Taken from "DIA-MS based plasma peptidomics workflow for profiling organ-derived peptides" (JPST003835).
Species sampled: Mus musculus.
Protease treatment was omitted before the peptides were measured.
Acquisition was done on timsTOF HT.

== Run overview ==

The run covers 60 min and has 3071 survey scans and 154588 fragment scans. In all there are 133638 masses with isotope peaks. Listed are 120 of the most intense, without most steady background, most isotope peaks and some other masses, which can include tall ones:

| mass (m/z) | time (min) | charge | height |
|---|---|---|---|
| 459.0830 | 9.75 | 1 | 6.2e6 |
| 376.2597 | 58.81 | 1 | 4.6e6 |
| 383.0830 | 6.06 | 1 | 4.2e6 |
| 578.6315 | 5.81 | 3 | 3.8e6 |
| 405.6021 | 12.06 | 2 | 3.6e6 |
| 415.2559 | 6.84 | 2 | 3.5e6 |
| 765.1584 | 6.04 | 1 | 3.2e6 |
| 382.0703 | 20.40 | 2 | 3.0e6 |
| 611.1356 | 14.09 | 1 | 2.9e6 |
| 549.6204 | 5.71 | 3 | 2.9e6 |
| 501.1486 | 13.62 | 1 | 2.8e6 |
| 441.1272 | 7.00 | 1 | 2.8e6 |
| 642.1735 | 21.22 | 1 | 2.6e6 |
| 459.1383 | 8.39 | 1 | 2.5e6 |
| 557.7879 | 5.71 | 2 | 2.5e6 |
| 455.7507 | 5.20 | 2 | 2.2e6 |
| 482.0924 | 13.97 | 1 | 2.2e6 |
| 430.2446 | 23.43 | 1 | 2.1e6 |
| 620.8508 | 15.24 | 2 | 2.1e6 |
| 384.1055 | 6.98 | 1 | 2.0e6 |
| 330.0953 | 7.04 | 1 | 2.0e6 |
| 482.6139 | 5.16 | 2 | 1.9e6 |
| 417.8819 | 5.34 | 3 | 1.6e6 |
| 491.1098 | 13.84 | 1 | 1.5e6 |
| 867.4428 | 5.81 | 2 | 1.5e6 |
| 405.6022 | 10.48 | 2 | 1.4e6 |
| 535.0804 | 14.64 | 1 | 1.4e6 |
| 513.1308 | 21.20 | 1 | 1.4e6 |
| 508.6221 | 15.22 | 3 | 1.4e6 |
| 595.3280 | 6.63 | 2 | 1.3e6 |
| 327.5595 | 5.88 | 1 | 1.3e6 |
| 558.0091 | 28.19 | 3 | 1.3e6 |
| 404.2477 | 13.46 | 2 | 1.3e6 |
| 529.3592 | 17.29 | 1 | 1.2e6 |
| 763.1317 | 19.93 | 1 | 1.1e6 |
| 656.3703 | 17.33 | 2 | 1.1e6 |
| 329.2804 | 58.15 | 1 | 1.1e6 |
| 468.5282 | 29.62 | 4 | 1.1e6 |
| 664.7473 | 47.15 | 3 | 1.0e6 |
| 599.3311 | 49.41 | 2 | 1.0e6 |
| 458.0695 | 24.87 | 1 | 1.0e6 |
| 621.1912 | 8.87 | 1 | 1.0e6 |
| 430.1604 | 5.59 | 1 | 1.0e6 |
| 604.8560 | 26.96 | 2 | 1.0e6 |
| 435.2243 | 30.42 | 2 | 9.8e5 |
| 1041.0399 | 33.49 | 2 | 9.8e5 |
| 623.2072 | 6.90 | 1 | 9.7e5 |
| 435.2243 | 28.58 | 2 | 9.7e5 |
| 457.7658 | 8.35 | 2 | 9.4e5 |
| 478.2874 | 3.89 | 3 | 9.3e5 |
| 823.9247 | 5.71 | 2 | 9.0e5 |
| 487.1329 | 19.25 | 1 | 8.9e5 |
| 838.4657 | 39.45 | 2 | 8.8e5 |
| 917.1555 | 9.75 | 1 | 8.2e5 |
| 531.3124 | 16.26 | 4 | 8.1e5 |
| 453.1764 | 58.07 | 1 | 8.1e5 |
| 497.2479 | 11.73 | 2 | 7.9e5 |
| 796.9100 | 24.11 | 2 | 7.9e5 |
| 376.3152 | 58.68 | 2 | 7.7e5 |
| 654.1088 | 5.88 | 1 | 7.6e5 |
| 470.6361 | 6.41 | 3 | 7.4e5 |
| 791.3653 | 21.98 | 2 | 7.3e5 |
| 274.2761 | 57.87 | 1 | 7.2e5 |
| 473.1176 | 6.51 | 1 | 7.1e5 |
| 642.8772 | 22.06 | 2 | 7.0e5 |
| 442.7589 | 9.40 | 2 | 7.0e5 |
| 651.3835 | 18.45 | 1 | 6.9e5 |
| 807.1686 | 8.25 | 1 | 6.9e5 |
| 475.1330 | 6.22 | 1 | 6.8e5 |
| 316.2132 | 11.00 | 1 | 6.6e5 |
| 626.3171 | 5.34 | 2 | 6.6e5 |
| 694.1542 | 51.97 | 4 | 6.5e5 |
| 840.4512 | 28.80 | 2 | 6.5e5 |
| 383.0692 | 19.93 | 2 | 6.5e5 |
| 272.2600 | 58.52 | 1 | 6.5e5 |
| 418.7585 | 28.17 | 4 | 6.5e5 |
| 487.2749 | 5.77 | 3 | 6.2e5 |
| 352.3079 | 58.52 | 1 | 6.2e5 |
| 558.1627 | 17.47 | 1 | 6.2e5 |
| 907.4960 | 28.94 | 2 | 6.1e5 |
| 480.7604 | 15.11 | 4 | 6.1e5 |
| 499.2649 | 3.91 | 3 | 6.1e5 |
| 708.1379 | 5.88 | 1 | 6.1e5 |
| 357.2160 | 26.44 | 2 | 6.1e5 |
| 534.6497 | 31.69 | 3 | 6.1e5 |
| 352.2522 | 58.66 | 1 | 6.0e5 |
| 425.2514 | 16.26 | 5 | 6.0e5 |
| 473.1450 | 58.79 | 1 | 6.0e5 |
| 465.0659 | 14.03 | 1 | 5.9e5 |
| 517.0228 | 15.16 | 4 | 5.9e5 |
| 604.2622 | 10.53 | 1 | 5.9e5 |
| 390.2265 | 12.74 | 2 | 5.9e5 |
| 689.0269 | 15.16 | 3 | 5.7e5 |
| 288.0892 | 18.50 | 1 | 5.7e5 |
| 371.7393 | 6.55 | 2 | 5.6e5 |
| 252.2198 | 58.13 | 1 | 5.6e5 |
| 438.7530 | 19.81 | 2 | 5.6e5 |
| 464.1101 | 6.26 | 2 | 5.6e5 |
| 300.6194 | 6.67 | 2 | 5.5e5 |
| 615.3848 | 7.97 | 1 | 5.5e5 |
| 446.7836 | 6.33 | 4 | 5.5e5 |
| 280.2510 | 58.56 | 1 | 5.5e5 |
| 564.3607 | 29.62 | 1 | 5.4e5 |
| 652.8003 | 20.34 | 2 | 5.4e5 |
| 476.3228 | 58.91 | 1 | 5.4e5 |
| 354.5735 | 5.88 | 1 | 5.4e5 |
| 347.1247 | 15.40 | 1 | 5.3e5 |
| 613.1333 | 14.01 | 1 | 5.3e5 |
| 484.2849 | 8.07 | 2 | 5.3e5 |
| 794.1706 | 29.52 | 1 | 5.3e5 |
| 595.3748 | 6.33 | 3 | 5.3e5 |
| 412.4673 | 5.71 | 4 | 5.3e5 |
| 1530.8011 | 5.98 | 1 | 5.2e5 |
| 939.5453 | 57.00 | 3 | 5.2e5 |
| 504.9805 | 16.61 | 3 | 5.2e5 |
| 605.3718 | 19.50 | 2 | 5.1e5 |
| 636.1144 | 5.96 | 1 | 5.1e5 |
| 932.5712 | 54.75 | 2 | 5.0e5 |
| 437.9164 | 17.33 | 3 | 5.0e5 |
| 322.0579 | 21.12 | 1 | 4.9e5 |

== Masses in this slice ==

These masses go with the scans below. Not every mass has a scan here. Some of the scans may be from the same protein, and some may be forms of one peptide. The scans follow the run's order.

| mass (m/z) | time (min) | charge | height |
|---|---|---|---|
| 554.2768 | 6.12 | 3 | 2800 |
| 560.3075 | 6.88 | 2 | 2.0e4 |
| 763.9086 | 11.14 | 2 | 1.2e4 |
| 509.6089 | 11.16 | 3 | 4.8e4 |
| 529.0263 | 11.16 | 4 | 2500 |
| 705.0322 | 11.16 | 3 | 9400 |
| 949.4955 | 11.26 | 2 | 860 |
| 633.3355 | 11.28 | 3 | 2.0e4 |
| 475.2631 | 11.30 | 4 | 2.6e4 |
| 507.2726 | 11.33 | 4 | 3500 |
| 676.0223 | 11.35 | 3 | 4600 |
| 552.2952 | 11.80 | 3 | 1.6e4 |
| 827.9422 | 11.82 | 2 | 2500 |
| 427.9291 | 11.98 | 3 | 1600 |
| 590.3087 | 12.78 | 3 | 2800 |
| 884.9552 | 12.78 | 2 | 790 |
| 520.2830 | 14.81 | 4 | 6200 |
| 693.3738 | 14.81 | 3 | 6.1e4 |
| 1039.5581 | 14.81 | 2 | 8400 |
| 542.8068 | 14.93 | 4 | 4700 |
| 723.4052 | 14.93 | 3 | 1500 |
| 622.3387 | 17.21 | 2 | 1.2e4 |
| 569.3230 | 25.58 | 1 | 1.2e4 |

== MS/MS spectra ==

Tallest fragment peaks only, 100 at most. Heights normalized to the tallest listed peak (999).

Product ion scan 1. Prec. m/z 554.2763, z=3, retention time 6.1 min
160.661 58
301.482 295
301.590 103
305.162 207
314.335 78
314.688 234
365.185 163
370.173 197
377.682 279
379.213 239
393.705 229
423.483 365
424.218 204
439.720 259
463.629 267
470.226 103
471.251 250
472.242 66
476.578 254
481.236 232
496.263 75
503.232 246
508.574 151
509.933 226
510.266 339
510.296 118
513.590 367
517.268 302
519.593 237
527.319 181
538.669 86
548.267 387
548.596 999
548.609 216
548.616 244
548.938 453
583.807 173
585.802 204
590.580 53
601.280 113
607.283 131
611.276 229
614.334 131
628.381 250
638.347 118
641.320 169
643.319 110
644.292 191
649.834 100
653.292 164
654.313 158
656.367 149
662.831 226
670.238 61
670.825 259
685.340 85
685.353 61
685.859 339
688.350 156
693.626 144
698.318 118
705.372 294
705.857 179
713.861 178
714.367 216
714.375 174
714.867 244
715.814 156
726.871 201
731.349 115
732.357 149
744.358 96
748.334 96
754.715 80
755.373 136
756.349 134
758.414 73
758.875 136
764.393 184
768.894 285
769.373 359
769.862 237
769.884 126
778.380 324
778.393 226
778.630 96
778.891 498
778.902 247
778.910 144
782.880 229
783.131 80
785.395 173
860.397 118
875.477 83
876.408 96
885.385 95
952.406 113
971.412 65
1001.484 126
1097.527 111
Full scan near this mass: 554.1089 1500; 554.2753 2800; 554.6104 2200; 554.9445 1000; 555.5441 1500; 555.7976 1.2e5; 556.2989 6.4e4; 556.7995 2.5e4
Candidate peptides:
  PSKETIEQEKQAGES | very high, 99%
From: Thymosin beta-4 (Tmsb4x, P20065)
Peak labels:
| m/z | ion |
|---|---|
| 748.33 | y7 |
| 876.41 | y8 +Q |
| 503.23 | y9^2 +E |
| 656.37 | b6 |
| 785.40 | b7 +E |
| 585.80 | b10^2 +QEK |
| 649.83 | b11^2 +Q |
| 685.35 | b12^2 +A |
| 713.86 | b13^2 +G |
| 778.38 | b14^2 +E |
| 601.28 | y11-18^2 |
| 424.22 | b4-18 |
| 638.35 | b6-18 |
| 641.32 | b11-17^2 |
| 769.37 | b14-18^2 |
| 769.86 | b14-17^2 |
| 548.27 | precursor-18^3 |
| 548.60 | precursor-17^3 |
| 472.24 | int TIEQ |
| 714.37 | b13^2 13C |
| 714.87 | b13^2 13C2 |

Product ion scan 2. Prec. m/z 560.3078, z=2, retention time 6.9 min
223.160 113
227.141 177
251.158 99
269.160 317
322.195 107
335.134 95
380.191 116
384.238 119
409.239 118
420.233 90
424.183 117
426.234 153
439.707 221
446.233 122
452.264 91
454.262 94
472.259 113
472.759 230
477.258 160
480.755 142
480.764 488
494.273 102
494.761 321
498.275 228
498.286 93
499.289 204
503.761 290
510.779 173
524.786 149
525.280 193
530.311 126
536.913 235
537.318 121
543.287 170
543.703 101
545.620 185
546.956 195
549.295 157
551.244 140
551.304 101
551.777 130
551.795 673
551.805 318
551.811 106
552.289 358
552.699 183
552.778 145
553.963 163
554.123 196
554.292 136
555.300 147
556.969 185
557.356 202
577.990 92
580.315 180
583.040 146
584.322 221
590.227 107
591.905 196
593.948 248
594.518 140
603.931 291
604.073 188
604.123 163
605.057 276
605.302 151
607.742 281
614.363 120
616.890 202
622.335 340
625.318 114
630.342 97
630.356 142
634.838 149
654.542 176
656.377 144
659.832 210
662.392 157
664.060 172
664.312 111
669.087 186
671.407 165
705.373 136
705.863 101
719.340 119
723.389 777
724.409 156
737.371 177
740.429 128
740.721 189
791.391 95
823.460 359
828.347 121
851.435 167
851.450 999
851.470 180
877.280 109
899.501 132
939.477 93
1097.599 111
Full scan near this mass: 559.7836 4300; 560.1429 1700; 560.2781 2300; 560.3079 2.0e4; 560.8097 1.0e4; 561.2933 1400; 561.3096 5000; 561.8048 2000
Candidate peptides:
  AGVRNPQQHL | very high, 99%
From: Polyadenylate-binding protein 1 (Pabpc1, P29341)
Peak labels:
| m/z | ion |
|---|---|
| 269.16 | y2 +HL |
| 525.28 | y4 +QQ |
| 622.34 | y5 +P |
| 524.79 | y9^2 |
| 384.24 | b4 |
| 498.28 | b5 +N |
| 723.39 | b7 +PQ |
| 851.45 | b8 +Q |
| 426.23 | b8^2 |
| 494.76 | b9^2 +H |
| 380.19 | y3-17 |
| 605.30 | y5-17 |
| 719.34 | y6-17 |
| 705.37 | b7-18 |
| 823.46 | a8 |
| 551.30 | precursor-18^2 |
| 551.80 | precursor-17^2 |

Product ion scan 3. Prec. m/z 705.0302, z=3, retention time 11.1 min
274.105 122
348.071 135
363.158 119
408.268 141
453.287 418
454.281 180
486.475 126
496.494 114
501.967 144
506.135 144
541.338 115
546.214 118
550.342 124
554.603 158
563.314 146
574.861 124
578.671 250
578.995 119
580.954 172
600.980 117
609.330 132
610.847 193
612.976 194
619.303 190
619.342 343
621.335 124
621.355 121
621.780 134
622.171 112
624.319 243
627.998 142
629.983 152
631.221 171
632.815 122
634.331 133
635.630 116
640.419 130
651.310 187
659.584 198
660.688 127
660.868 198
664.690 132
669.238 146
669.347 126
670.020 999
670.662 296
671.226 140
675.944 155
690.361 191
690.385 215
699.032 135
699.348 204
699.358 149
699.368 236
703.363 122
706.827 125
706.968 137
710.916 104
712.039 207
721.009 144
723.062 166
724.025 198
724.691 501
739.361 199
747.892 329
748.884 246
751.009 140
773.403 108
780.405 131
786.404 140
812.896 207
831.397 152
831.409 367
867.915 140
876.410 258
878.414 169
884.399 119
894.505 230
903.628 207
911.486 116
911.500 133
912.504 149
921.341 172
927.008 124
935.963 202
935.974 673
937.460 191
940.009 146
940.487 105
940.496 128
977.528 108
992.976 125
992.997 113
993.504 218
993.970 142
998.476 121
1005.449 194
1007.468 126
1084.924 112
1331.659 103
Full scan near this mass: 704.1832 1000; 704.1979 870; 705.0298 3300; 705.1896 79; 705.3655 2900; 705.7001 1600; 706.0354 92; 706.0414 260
Compared with scan 1, the neutral mass is about 452.26 Da heavier. The peaks in common include scan 1's y8. Shifted by that mass, divided by the ion's charge: that scan's b12^2 to 911.49 (b16^2 here), b13^2 to 940.01 (b17^2 here).
Candidate peptides:
  KNPLPSKETIEQEKQAGES | very high, 99%
From: Thymosin beta-4 (Tmsb4x, P20065)
Peak labels:
| m/z | ion |
|---|---|
| 619.30 | y6 |
| 876.41 | y8 +QE |
| 1005.45 | y9 +E |
| 935.97 | y17^2 |
| 624.32 | y17^3 |
| 993.00 | y18^2 +N |
| 453.29 | b4 |
| 550.34 | b5 +P |
| 894.51 | b8 +SKE |
| 619.34 | b11^2 +TIE |
| 747.89 | b13^2 +QE |
| 911.49 | b16^2 +KQA |
| 940.01 | b17^2 +G |
| 274.11 | y3-18 |
| 977.53 | b9-18 |
| 699.03 | precursor-18^3 |
| 699.36 | precursor-17^3 |
| 699.37 | precursor-18^3 13C |
| 993.50 | y18^2 13C |

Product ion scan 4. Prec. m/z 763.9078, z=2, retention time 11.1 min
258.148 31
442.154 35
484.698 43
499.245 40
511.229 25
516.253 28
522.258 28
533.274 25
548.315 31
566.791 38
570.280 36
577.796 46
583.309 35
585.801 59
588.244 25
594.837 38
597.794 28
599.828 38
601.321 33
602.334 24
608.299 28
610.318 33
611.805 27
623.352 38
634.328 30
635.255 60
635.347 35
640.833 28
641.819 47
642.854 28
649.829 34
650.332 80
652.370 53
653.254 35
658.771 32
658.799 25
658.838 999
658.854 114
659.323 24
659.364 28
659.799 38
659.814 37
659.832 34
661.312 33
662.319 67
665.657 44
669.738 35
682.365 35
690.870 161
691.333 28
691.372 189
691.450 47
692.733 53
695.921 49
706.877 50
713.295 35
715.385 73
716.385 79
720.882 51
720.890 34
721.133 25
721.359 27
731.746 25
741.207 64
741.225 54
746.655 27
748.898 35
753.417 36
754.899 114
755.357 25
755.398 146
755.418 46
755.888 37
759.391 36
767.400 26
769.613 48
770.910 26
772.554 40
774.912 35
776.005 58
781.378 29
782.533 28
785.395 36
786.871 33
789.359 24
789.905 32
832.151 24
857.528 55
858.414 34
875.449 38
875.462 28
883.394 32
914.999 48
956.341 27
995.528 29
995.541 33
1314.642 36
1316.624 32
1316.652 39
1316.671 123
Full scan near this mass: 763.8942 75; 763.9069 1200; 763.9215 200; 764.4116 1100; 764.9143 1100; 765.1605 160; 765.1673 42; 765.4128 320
Candidate peptides:
  PLPSKETIEQEKQ | very high, 99%
From: Thymosin beta-4 (Tmsb4x, P20065)
Peak labels:
| m/z | ion |
|---|---|
| 661.31 | y5 |
| 875.45 | y7 +TI |
| 566.79 | y9^2 +KE |
| 610.32 | y10^2 +S |
| 1316.67 | y11 +P |
| 658.84 | y11^2 |
| 715.39 | y12^2 +L |
| 652.37 | b6 |
| 753.42 | b7 +T |
| 995.54 | b9 +IE |
| 690.87 | b12^2 +QEK |
| 258.15 | y2-17 |
| 858.41 | y7-17 |
| 649.83 | y11-18^2 |
| 650.33 | y11-17^2 |
| 706.88 | y12-17^2 |
| 635.35 | b6-17 |
| 682.37 | b12-17^2 |
| 754.90 | precursor-18^2 |
| 755.40 | precursor-17^2 |
| 691.37 | b12^2 13C |

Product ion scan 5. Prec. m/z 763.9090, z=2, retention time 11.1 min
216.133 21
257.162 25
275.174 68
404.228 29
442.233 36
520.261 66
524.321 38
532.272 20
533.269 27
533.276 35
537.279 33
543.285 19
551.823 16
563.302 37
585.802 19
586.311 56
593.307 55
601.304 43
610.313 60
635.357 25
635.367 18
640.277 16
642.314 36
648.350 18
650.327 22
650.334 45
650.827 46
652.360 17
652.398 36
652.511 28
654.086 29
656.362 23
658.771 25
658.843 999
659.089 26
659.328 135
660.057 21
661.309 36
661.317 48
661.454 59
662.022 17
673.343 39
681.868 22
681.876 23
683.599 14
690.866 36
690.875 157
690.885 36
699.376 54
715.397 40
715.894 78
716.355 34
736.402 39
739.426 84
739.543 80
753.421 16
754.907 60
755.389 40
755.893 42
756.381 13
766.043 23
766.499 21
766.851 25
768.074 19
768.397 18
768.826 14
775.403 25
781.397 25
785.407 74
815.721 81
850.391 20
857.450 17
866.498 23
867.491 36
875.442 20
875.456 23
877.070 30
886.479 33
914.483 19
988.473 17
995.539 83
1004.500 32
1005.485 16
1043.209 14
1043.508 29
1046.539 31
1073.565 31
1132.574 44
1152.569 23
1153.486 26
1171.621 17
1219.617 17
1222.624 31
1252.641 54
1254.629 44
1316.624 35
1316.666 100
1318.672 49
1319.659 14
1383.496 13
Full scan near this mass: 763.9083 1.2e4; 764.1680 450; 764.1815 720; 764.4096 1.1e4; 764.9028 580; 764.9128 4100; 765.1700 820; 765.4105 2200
Same precursor as scan 4 and at about the same time. Recurring here: that scan's b7, b9, b12^2, y5, y7, y10^2, y11 and y11^2.
Candidate peptides:
  PLPSKETIEQEKQ | very high, 99%
From: Thymosin beta-4 (Tmsb4x, P20065)
Peak labels:
| m/z | ion |
|---|---|
| 275.17 | y2 +KQ |
| 532.27 | y4 +QE |
| 661.32 | y5 +E |
| 875.44 | y7 +TI |
| 1004.50 | y8 +E |
| 1132.57 | y9 +K |
| 1219.62 | y10 +S |
| 610.31 | y10^2 |
| 1316.67 | y11 +P |
| 658.84 | y11^2 |
| 652.36 | b6 |
| 753.42 | b7 +T |
| 866.50 | b8 +I |
| 995.54 | b9 +E |
| 1252.64 | b11 +QE |
| 690.88 | b12^2 +K |
| 257.16 | y2-18 |
| 756.38 | y6-18 |
| 857.45 | y7-18 |
| 601.30 | y10-18^2 |
| 650.33 | y11-17^2 |
| 736.40 | b7-17 |
| 681.87 | b12-18^2 |
| 754.91 | precursor-18^2 |
| 755.39 | precursor-17^2 |
| 216.13 | int SK |
| 442.23 | int PSKE |
| 656.36 | int PSKETI |
| 755.89 | precursor-17^2 13C |

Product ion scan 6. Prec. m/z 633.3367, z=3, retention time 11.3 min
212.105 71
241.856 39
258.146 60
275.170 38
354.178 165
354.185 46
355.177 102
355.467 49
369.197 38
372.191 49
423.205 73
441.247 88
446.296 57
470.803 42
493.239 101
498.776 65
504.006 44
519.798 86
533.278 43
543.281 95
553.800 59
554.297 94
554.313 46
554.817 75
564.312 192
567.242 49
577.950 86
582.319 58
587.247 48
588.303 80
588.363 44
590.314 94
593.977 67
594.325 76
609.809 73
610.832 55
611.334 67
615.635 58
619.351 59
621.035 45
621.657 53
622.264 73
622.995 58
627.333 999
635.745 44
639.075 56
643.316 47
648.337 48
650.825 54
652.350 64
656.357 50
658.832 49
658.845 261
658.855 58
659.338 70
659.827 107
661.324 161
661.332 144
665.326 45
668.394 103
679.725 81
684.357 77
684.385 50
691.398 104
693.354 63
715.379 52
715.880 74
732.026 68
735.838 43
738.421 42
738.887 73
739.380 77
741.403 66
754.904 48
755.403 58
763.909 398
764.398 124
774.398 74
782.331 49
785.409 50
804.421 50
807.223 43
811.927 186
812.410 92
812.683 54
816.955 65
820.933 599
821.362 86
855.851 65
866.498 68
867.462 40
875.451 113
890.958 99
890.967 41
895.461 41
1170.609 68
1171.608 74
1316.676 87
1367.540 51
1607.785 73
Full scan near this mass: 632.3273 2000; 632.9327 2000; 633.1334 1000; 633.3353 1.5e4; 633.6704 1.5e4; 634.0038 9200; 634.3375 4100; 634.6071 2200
Relative to scan 5, this peptide measures about 371.18 Da heavier. Recurring here: that scan's y2, y5, y7, y11 and y11^2.
Candidate peptides:
  EKNPLPSKETIEQEKQ | very high, 99%
From: Thymosin beta-4 (Tmsb4x, P20065)
Peak labels:
| m/z | ion |
|---|---|
| 275.17 | y2 +KQ |
| 661.32 | y5 +EQE |
| 774.40 | y6 +I |
| 875.45 | y7 +T |
| 1316.68 | y11 |
| 658.83 | y11^2 |
| 715.38 | y12^2 +L |
| 763.91 | y13^2 +P |
| 820.93 | y14^2 +N |
| 258.15 | b2 +EK |
| 372.19 | b3 +N |
| 582.32 | b5 +PL |
| 619.35 | b11^2 |
| 812.41 | b14^2 +EQE |
| 643.32 | y5-18 |
| 754.90 | y13-18^2 |
| 755.40 | y13-17^2 |
| 811.93 | y14-18^2 |
| 354.18 | b3-18 |
| 564.31 | b5-18 |
| 553.80 | b10-18^2 |
| 554.30 | b10-17^2 |
| 610.83 | b11-17^2 |
| 738.89 | b13-18^2 |
| 739.38 | b13-17^2 |
| 867.46 | b15-18^2 |
| 627.33 | precursor-18^3 |
| 212.11 | int NP |
| 543.28 | int PSKET |
| 611.33 | b11-17^2 13C |
| 659.34 | y11^2 13C |
| 715.88 | y12^2 13C |

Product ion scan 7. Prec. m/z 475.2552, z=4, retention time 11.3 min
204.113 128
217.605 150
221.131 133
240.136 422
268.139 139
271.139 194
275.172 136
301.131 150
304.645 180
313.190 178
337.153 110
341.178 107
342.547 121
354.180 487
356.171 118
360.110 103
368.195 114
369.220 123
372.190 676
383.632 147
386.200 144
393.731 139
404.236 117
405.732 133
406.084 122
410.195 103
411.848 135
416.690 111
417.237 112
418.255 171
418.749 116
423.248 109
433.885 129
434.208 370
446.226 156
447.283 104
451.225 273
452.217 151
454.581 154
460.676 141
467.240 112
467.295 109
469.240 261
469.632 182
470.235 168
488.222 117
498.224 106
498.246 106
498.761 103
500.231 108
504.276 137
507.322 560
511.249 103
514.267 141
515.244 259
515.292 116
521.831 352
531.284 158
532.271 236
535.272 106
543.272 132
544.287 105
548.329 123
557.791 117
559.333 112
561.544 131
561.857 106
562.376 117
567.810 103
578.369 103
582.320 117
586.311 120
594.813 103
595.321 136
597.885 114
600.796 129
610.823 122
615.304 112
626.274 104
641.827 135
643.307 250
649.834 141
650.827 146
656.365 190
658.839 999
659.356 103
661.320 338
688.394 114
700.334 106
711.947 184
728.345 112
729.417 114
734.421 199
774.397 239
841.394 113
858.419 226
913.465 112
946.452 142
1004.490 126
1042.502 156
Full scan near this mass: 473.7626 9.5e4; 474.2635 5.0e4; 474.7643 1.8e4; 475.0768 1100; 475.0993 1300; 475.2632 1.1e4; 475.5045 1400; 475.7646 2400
Same neutral mass as scan 6, at another charge and at about the same time. Recurring here: that scan's b3, b5, y2, y5, y6 and y11^2.
Candidate peptides:
  EKNPLPSKETIEQEKQ | very high, 99%
From: Thymosin beta-4 (Tmsb4x, P20065)
Peak labels:
| m/z | ion |
|---|---|
| 275.17 | y2 +KQ |
| 532.27 | y4 +QE |
| 661.32 | y5 +E |
| 774.40 | y6 +I |
| 1004.49 | y8 +ET |
| 658.84 | y11^2 +PSK |
| 372.19 | b3 +EKN |
| 469.24 | b4 +P |
| 582.32 | b5 +L |
| 386.20 | y3-18 |
| 514.27 | y4-18 |
| 515.24 | y4-17 |
| 643.31 | y5-18 |
| 858.42 | y7-17 |
| 557.79 | y9-18^2 |
| 649.83 | y11-18^2 |
| 240.14 | b2-18 |
| 354.18 | b3-18 |
| 451.23 | b4-18 |
| 452.22 | b4-17 |
| 610.82 | b11-17^2 |
| 313.19 | int PSK |
| 446.23 | int SKET |
| 656.37 | int PSKETI |

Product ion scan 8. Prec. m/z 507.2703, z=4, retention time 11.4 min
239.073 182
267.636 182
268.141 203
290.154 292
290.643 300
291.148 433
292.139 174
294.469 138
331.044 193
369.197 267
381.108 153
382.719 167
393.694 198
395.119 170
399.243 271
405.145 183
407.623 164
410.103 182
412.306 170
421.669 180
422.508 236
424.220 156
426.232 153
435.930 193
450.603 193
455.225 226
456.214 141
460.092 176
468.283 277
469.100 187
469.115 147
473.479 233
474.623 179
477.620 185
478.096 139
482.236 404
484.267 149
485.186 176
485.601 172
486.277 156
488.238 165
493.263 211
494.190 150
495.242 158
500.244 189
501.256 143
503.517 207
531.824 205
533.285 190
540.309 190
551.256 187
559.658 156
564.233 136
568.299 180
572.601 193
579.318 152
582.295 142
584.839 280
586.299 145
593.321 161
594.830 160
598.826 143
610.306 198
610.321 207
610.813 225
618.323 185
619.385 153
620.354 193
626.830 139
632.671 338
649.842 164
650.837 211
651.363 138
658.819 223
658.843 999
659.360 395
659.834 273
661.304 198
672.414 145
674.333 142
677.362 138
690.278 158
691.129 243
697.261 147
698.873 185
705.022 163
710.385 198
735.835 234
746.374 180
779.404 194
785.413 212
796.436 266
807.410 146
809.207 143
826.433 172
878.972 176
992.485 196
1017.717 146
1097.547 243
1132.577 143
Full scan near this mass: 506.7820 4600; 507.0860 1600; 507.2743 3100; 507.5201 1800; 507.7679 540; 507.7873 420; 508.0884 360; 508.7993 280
Against scan 7, this peptide measures about 128.06 Da heavier. The peaks in common include that scan's y5 and y11^2. Shifted by that mass: that scan's b3 to 500.24 (b4 here), b5 to 710.39 (b6 here).
Candidate peptides:
  QEKNPLPSKETIEQEKQ | high, 90%
From: Thymosin beta-4 (Tmsb4x, P20065)
Peak labels:
| m/z | ion |
|---|---|
| 661.30 | y5 |
| 1132.58 | y9 |
| 610.31 | y10^2 +S |
| 658.84 | y11^2 +P |
| 500.24 | b4 |
| 710.39 | b6 +PL |
| 626.83 | b11^2 |
| 649.84 | y11-18^2 |
| 482.24 | b4-18 |
| 290.64 | b5-17^2 |
| 618.32 | b11-17^2 |
| 610.81 | y10^2 13C |

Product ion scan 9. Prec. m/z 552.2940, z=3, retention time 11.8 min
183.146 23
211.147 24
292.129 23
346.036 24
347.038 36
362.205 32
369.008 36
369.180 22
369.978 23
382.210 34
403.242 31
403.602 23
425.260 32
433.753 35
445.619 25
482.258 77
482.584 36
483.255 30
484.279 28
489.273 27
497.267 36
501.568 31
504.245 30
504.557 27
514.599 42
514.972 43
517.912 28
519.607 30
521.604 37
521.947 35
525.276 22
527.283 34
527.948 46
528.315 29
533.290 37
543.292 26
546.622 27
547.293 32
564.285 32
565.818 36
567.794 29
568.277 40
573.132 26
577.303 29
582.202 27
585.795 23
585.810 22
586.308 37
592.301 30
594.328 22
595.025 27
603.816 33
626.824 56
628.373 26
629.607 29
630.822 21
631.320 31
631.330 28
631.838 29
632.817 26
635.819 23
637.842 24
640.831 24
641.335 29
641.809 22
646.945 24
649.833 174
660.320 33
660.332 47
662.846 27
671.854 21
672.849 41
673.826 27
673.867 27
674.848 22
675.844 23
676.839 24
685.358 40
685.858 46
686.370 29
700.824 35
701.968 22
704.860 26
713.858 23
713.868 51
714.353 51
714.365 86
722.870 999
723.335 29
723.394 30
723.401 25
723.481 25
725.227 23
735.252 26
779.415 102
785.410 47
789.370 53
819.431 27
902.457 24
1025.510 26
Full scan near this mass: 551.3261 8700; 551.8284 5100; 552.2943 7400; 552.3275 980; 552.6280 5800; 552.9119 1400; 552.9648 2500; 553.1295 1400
Compared with scan 5, this peptide measures about 128.06 Da heavier. Shifted by that mass, divided by the ion's charge: that scan's y4 to 660.33 (y6 here), y5 to 789.37 (y7 here), y11^2 to 722.87 (y13^2 here).
Candidate peptides:
  PLPSKETIEQEKQAG | very high, 99%
From: Thymosin beta-4 (Tmsb4x, P20065)
Peak labels:
| m/z | ion |
|---|---|
| 660.33 | y6 |
| 789.37 | y7 +E |
| 902.46 | y8 +I |
| 630.82 | y11^2 +KET |
| 722.87 | y13^2 +PS |
| 779.42 | y14^2 +L |
| 211.15 | b2 +PL |
| 433.75 | b8^2 |
| 626.82 | b11^2 +EQE |
| 713.86 | y13-18^2 |
| 714.35 | y13-17^2 |
| 489.27 | b9-18^2 |
| 183.15 | a2 |
| 546.62 | precursor-17^3 |
| 631.32 | y11^2 13C |
| 631.33 | y11^2 13C |

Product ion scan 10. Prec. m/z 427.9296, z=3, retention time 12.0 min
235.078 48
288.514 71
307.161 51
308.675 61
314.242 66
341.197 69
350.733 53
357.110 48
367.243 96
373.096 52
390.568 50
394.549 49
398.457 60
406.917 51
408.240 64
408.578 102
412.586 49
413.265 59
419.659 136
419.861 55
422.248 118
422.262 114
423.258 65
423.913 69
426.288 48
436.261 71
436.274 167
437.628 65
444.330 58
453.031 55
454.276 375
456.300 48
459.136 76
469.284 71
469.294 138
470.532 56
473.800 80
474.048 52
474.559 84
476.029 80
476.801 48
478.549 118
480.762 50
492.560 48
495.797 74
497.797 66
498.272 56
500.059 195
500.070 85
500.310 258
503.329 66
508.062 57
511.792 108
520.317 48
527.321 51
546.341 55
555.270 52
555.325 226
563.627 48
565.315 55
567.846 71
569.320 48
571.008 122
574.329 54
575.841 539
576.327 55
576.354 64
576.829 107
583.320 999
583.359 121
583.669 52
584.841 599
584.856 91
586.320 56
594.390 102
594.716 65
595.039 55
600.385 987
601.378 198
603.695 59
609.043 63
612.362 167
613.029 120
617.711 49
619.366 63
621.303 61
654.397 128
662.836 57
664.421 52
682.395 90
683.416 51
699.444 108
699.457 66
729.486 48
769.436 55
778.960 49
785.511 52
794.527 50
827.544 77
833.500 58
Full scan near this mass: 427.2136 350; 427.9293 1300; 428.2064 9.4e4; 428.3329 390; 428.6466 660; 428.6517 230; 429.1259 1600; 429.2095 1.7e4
Candidate peptides:
  RPLSEVPRSKL | very high, 99%
From: Peroxisomal leader peptide-processing protease (Tysnd1, Q9DBA6)
Peak labels:
| m/z | ion |
|---|---|
| 503.33 | y4 |
| 600.39 | y5 +P |
| 699.46 | y6 +V |
| 367.24 | b3 +RPL |
| 454.28 | b4 +S |
| 583.32 | b5 +E |
| 682.40 | b6 +V |
| 511.79 | b9^2 +PRS |
| 575.84 | b10^2 +K |
| 583.36 | y5-17 |
| 436.26 | b4-18 |
| 565.32 | b5-18 |
| 555.33 | a5 |
| 654.40 | a6 |
| 422.25 | precursor-17^3 |
| 341.20 | int PRS |

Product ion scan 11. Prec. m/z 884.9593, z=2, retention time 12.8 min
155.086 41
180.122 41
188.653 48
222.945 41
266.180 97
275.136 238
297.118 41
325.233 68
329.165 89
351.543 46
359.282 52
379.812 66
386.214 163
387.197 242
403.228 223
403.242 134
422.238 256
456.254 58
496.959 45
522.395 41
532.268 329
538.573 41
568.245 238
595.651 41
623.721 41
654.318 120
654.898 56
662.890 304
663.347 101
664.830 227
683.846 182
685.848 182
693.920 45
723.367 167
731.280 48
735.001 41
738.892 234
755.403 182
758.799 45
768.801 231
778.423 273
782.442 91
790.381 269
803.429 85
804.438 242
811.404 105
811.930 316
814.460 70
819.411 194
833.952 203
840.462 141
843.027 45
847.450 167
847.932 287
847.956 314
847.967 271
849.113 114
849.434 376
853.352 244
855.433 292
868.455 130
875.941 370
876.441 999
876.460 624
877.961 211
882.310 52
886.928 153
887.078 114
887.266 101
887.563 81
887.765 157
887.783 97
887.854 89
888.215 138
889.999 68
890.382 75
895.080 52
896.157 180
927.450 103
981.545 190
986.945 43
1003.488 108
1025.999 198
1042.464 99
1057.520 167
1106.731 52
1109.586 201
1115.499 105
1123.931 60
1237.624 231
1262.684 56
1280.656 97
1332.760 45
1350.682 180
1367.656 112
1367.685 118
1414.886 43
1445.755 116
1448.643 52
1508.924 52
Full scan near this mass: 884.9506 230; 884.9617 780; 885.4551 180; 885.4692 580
Candidate peptides:
  NPLPSKETIEQEKQAG | high, 95%
From: Thymosin beta-4 (Tmsb4x, P20065)
Peak labels:
| m/z | ion |
|---|---|
| 275.14 | y3 +QAG |
| 403.23 | y4 +K |
| 532.27 | y5 +E |
| 1003.49 | y9 |
| 422.24 | b4 |
| 1109.59 | b10 |
| 1237.62 | b11 +Q |
| 683.85 | b12^2 +E |
| 811.93 | b14^2 +KQ |
| 847.45 | b15^2 +A |
| 819.41 | y15-17^2 |
| 849.43 | b8-18 |
| 738.89 | b13-18^2 |
| 875.94 | precursor-18^2 |
| 876.44 | precursor-17^2 |
| 847.96 | b15^2 13C |

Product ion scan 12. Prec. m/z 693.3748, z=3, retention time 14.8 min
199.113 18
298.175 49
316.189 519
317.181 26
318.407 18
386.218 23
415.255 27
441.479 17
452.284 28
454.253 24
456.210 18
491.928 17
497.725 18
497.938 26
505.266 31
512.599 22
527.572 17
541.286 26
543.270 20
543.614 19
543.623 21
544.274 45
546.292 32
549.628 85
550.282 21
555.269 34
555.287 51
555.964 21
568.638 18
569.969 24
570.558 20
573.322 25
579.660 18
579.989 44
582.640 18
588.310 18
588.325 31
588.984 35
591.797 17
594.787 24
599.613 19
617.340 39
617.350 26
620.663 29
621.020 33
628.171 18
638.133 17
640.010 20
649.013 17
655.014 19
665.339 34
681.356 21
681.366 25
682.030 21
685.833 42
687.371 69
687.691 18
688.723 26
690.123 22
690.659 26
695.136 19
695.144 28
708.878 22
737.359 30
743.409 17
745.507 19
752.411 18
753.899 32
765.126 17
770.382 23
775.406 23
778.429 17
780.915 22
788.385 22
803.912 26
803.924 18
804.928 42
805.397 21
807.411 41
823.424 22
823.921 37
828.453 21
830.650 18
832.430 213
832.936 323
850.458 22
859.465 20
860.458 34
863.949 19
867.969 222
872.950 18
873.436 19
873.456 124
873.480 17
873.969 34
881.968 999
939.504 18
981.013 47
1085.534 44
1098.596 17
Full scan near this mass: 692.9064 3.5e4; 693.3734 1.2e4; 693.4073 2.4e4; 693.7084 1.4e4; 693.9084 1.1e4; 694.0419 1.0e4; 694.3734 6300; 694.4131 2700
Candidate peptides:
  AHQAKEAAQKAVNSATGVPTV | high, 90%
From: Polyadenylate-binding protein 1 (Pabpc1, P29341)
Peak labels:
| m/z | ion |
|---|---|
| 316.19 | y3 +PTV |
| 415.26 | y4 +V |
| 573.32 | y6 +TG |
| 665.34 | b6 |
| 807.41 | b8 +AA |
| 617.34 | b12^2 |
| 803.92 | b16^2 |
| 832.43 | b17^2 +G |
| 881.97 | b18^2 +V |
| 981.01 | b20^2 +PT |
| 298.18 | y3-18 |
| 708.88 | b14-18^2 |
| 823.42 | b17-18^2 |
| 823.92 | b17-17^2 |
| 872.95 | b18-18^2 |
| 873.46 | b18-17^2 |
| 687.37 | precursor-18^3 |
| 687.69 | precursor-17^3 |
| 832.94 | b17^2 13C |

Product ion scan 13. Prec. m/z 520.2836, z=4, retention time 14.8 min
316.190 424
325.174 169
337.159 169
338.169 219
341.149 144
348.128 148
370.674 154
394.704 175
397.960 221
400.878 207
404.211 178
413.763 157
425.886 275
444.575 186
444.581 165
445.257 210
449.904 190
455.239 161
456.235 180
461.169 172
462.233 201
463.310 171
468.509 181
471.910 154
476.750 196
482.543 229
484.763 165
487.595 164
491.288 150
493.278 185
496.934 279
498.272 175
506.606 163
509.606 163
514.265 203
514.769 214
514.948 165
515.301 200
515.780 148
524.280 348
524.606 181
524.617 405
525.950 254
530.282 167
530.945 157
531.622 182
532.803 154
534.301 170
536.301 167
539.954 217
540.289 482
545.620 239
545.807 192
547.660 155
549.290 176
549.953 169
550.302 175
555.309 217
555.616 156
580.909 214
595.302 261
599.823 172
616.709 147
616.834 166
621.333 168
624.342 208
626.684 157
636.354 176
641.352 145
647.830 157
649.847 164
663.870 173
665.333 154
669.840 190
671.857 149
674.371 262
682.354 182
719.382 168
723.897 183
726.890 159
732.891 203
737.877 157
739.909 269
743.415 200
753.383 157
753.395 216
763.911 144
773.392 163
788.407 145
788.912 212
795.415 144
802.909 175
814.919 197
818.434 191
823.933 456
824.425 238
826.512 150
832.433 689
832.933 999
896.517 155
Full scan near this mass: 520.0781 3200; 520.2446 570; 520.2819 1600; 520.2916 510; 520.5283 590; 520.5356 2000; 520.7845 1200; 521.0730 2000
The same neutral mass as scan 12, at another charge and at about the same time. Recurring here: scan 12's b6, b17^2 and y3.
Candidate peptides:
  AHQAKEAAQKAVNSATGVPTV | high, 90%
From: Polyadenylate-binding protein 1 (Pabpc1, P29341)
Peak labels:
| m/z | ion |
|---|---|
| 316.19 | y3 +PTV |
| 636.35 | y13^2 |
| 671.86 | y14^2 +A |
| 337.16 | b3 +AHQ |
| 536.30 | b5 +AK |
| 665.33 | b6 +E |
| 404.21 | b8^2 +AA |
| 674.37 | b13^2 |
| 449.90 | b13^3 |
| 753.40 | b15^2 +SA |
| 832.43 | b17^2 +TG |
| 555.31 | y6-18 |
| 795.42 | b16-17^2 |
| 515.78 | precursor-18^4 |
| 832.93 | b17^2 13C |

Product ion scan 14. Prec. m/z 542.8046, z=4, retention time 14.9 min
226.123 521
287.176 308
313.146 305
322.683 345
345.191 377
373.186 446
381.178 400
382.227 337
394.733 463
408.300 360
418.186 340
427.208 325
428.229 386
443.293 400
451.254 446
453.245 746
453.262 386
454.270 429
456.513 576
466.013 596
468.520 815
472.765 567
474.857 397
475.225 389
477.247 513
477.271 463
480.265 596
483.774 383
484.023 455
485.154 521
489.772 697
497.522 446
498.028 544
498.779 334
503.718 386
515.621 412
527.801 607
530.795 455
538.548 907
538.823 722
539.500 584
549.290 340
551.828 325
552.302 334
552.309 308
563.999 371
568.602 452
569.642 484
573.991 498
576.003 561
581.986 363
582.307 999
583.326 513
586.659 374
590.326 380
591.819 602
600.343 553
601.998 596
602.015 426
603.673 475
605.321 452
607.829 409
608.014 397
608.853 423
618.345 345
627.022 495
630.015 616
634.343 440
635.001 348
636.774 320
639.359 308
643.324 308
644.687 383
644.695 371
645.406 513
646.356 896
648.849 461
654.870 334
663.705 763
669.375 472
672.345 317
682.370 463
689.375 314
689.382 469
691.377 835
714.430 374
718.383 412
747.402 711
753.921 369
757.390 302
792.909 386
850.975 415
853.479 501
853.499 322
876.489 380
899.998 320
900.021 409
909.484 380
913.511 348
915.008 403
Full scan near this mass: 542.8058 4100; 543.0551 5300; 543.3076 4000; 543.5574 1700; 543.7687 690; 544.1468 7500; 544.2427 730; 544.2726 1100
Candidate peptides:
  QNKVVHVNGFGKITGKNQVT | high, 85%
  something unlisted | very low, 15%
Peak labels:
| m/z | ion |
|---|---|
| 646.36 | y6 |
| 747.40 | y7 +T |
| 682.37 | y13^2 |
| 654.87 | b12^2 |
| 608.01 | b17^3 |
| 453.25 | b4-17 |
| 552.31 | b5-17 |
| 689.38 | b6-17 |
| 345.19 | b6-17^2 |
| 394.73 | b7-17^2 |
| 451.25 | b8-18^2 |
| 480.27 | b9-17^2 |
| 582.31 | b11-17^2 |
| 538.55 | precursor-17^4 |

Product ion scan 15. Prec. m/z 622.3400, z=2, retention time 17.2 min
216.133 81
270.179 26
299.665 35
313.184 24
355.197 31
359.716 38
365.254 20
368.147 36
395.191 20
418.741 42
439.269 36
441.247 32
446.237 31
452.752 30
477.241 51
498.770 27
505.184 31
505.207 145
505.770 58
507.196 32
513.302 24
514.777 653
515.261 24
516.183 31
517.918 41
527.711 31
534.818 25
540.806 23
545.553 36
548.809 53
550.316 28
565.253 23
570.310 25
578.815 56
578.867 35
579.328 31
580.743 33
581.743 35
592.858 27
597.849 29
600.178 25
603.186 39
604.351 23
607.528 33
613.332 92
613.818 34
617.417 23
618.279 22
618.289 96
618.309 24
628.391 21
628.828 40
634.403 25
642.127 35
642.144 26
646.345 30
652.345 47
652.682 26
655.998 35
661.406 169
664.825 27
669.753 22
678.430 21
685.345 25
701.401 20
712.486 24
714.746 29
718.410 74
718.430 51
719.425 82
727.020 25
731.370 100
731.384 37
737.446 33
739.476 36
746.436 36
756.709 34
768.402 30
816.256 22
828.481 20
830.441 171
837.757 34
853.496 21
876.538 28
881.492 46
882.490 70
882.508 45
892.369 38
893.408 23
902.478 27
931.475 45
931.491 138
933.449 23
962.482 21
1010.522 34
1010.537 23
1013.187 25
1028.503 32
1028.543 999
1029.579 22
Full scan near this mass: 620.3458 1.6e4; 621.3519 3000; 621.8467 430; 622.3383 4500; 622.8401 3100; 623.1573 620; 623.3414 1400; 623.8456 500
Candidate peptides:
  SKPTVILHGYE | high, 90%
Peak labels:
| m/z | ion |
|---|---|
| 368.15 | y3 +GYE |
| 505.21 | y4 +H |
| 618.29 | y5 +L |
| 731.37 | y6 +I |
| 830.44 | y7 +V |
| 931.49 | y8 +T |
| 1028.54 | y9 +P |
| 514.78 | y9^2 |
| 578.82 | y10^2 +K |
| 216.13 | b2 +SK |
| 313.18 | b3 +P |
| 513.30 | b5 +TV |
| 739.48 | b7 +IL |
| 876.54 | b8 +H |
| 548.81 | b10^2 +GY |
| 1010.54 | y9-18 |
| 505.77 | y9-18^2 |
| 570.31 | y10-17^2 |
| 613.33 | precursor-18^2 |
| 613.82 | precursor-17^2 |
| 661.41 | int PTVILH |

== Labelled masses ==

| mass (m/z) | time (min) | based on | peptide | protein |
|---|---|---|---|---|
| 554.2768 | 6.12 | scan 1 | PSKETIEQEKQAGES | Tmsb4x |
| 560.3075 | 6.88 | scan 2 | AGVRNPQQHL | Pabpc1 |
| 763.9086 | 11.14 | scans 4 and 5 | PLPSKETIEQEKQ | Tmsb4x |
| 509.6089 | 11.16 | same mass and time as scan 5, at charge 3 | PLPSKETIEQEKQ | Tmsb4x |
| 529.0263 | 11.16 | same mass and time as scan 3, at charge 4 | KNPLPSKETIEQEKQAGES | Tmsb4x |
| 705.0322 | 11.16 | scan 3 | KNPLPSKETIEQEKQAGES | Tmsb4x |
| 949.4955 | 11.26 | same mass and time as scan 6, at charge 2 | EKNPLPSKETIEQEKQ | Tmsb4x |
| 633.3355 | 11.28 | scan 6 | EKNPLPSKETIEQEKQ | Tmsb4x |
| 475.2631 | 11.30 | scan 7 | EKNPLPSKETIEQEKQ | Tmsb4x |
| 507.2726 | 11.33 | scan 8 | QEKNPLPSKETIEQEKQ | Tmsb4x |
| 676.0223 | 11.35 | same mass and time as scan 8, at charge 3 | QEKNPLPSKETIEQEKQ | Tmsb4x |
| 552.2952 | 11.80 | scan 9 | PLPSKETIEQEKQAG | Tmsb4x |
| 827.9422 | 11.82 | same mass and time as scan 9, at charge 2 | PLPSKETIEQEKQAG | Tmsb4x |
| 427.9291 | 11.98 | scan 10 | RPLSEVPRSKL | Tysnd1 |
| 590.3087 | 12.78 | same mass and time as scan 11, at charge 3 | NPLPSKETIEQEKQAG | Tmsb4x |
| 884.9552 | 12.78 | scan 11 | NPLPSKETIEQEKQAG | Tmsb4x |
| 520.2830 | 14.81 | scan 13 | AHQAKEAAQKAVNSATGVPTV | Pabpc1 |
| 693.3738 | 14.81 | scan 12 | AHQAKEAAQKAVNSATGVPTV | Pabpc1 |
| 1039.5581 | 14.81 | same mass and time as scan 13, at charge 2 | AHQAKEAAQKAVNSATGVPTV | Pabpc1 |
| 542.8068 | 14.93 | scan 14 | QNKVVHVNGFGKITGKNQVT | - |
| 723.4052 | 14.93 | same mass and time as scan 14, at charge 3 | QNKVVHVNGFGKITGKNQVT | - |
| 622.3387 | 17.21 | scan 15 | SKPTVILHGYE | - |
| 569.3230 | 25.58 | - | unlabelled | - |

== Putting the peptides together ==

- Scans 1, 3, 4, 5, 6, 7, 8, 9 and 11: 7 peptides of Thymosin beta-4 (Tmsb4x, P20065). These scans cover residues 30-50 of its 50 residues.
- Scans 2, 12 and 13: 2 peptides of Polyadenylate-binding protein 1 (Pabpc1, P29341). These scans cover residues 515-524 and 616-636 of its 636 residues.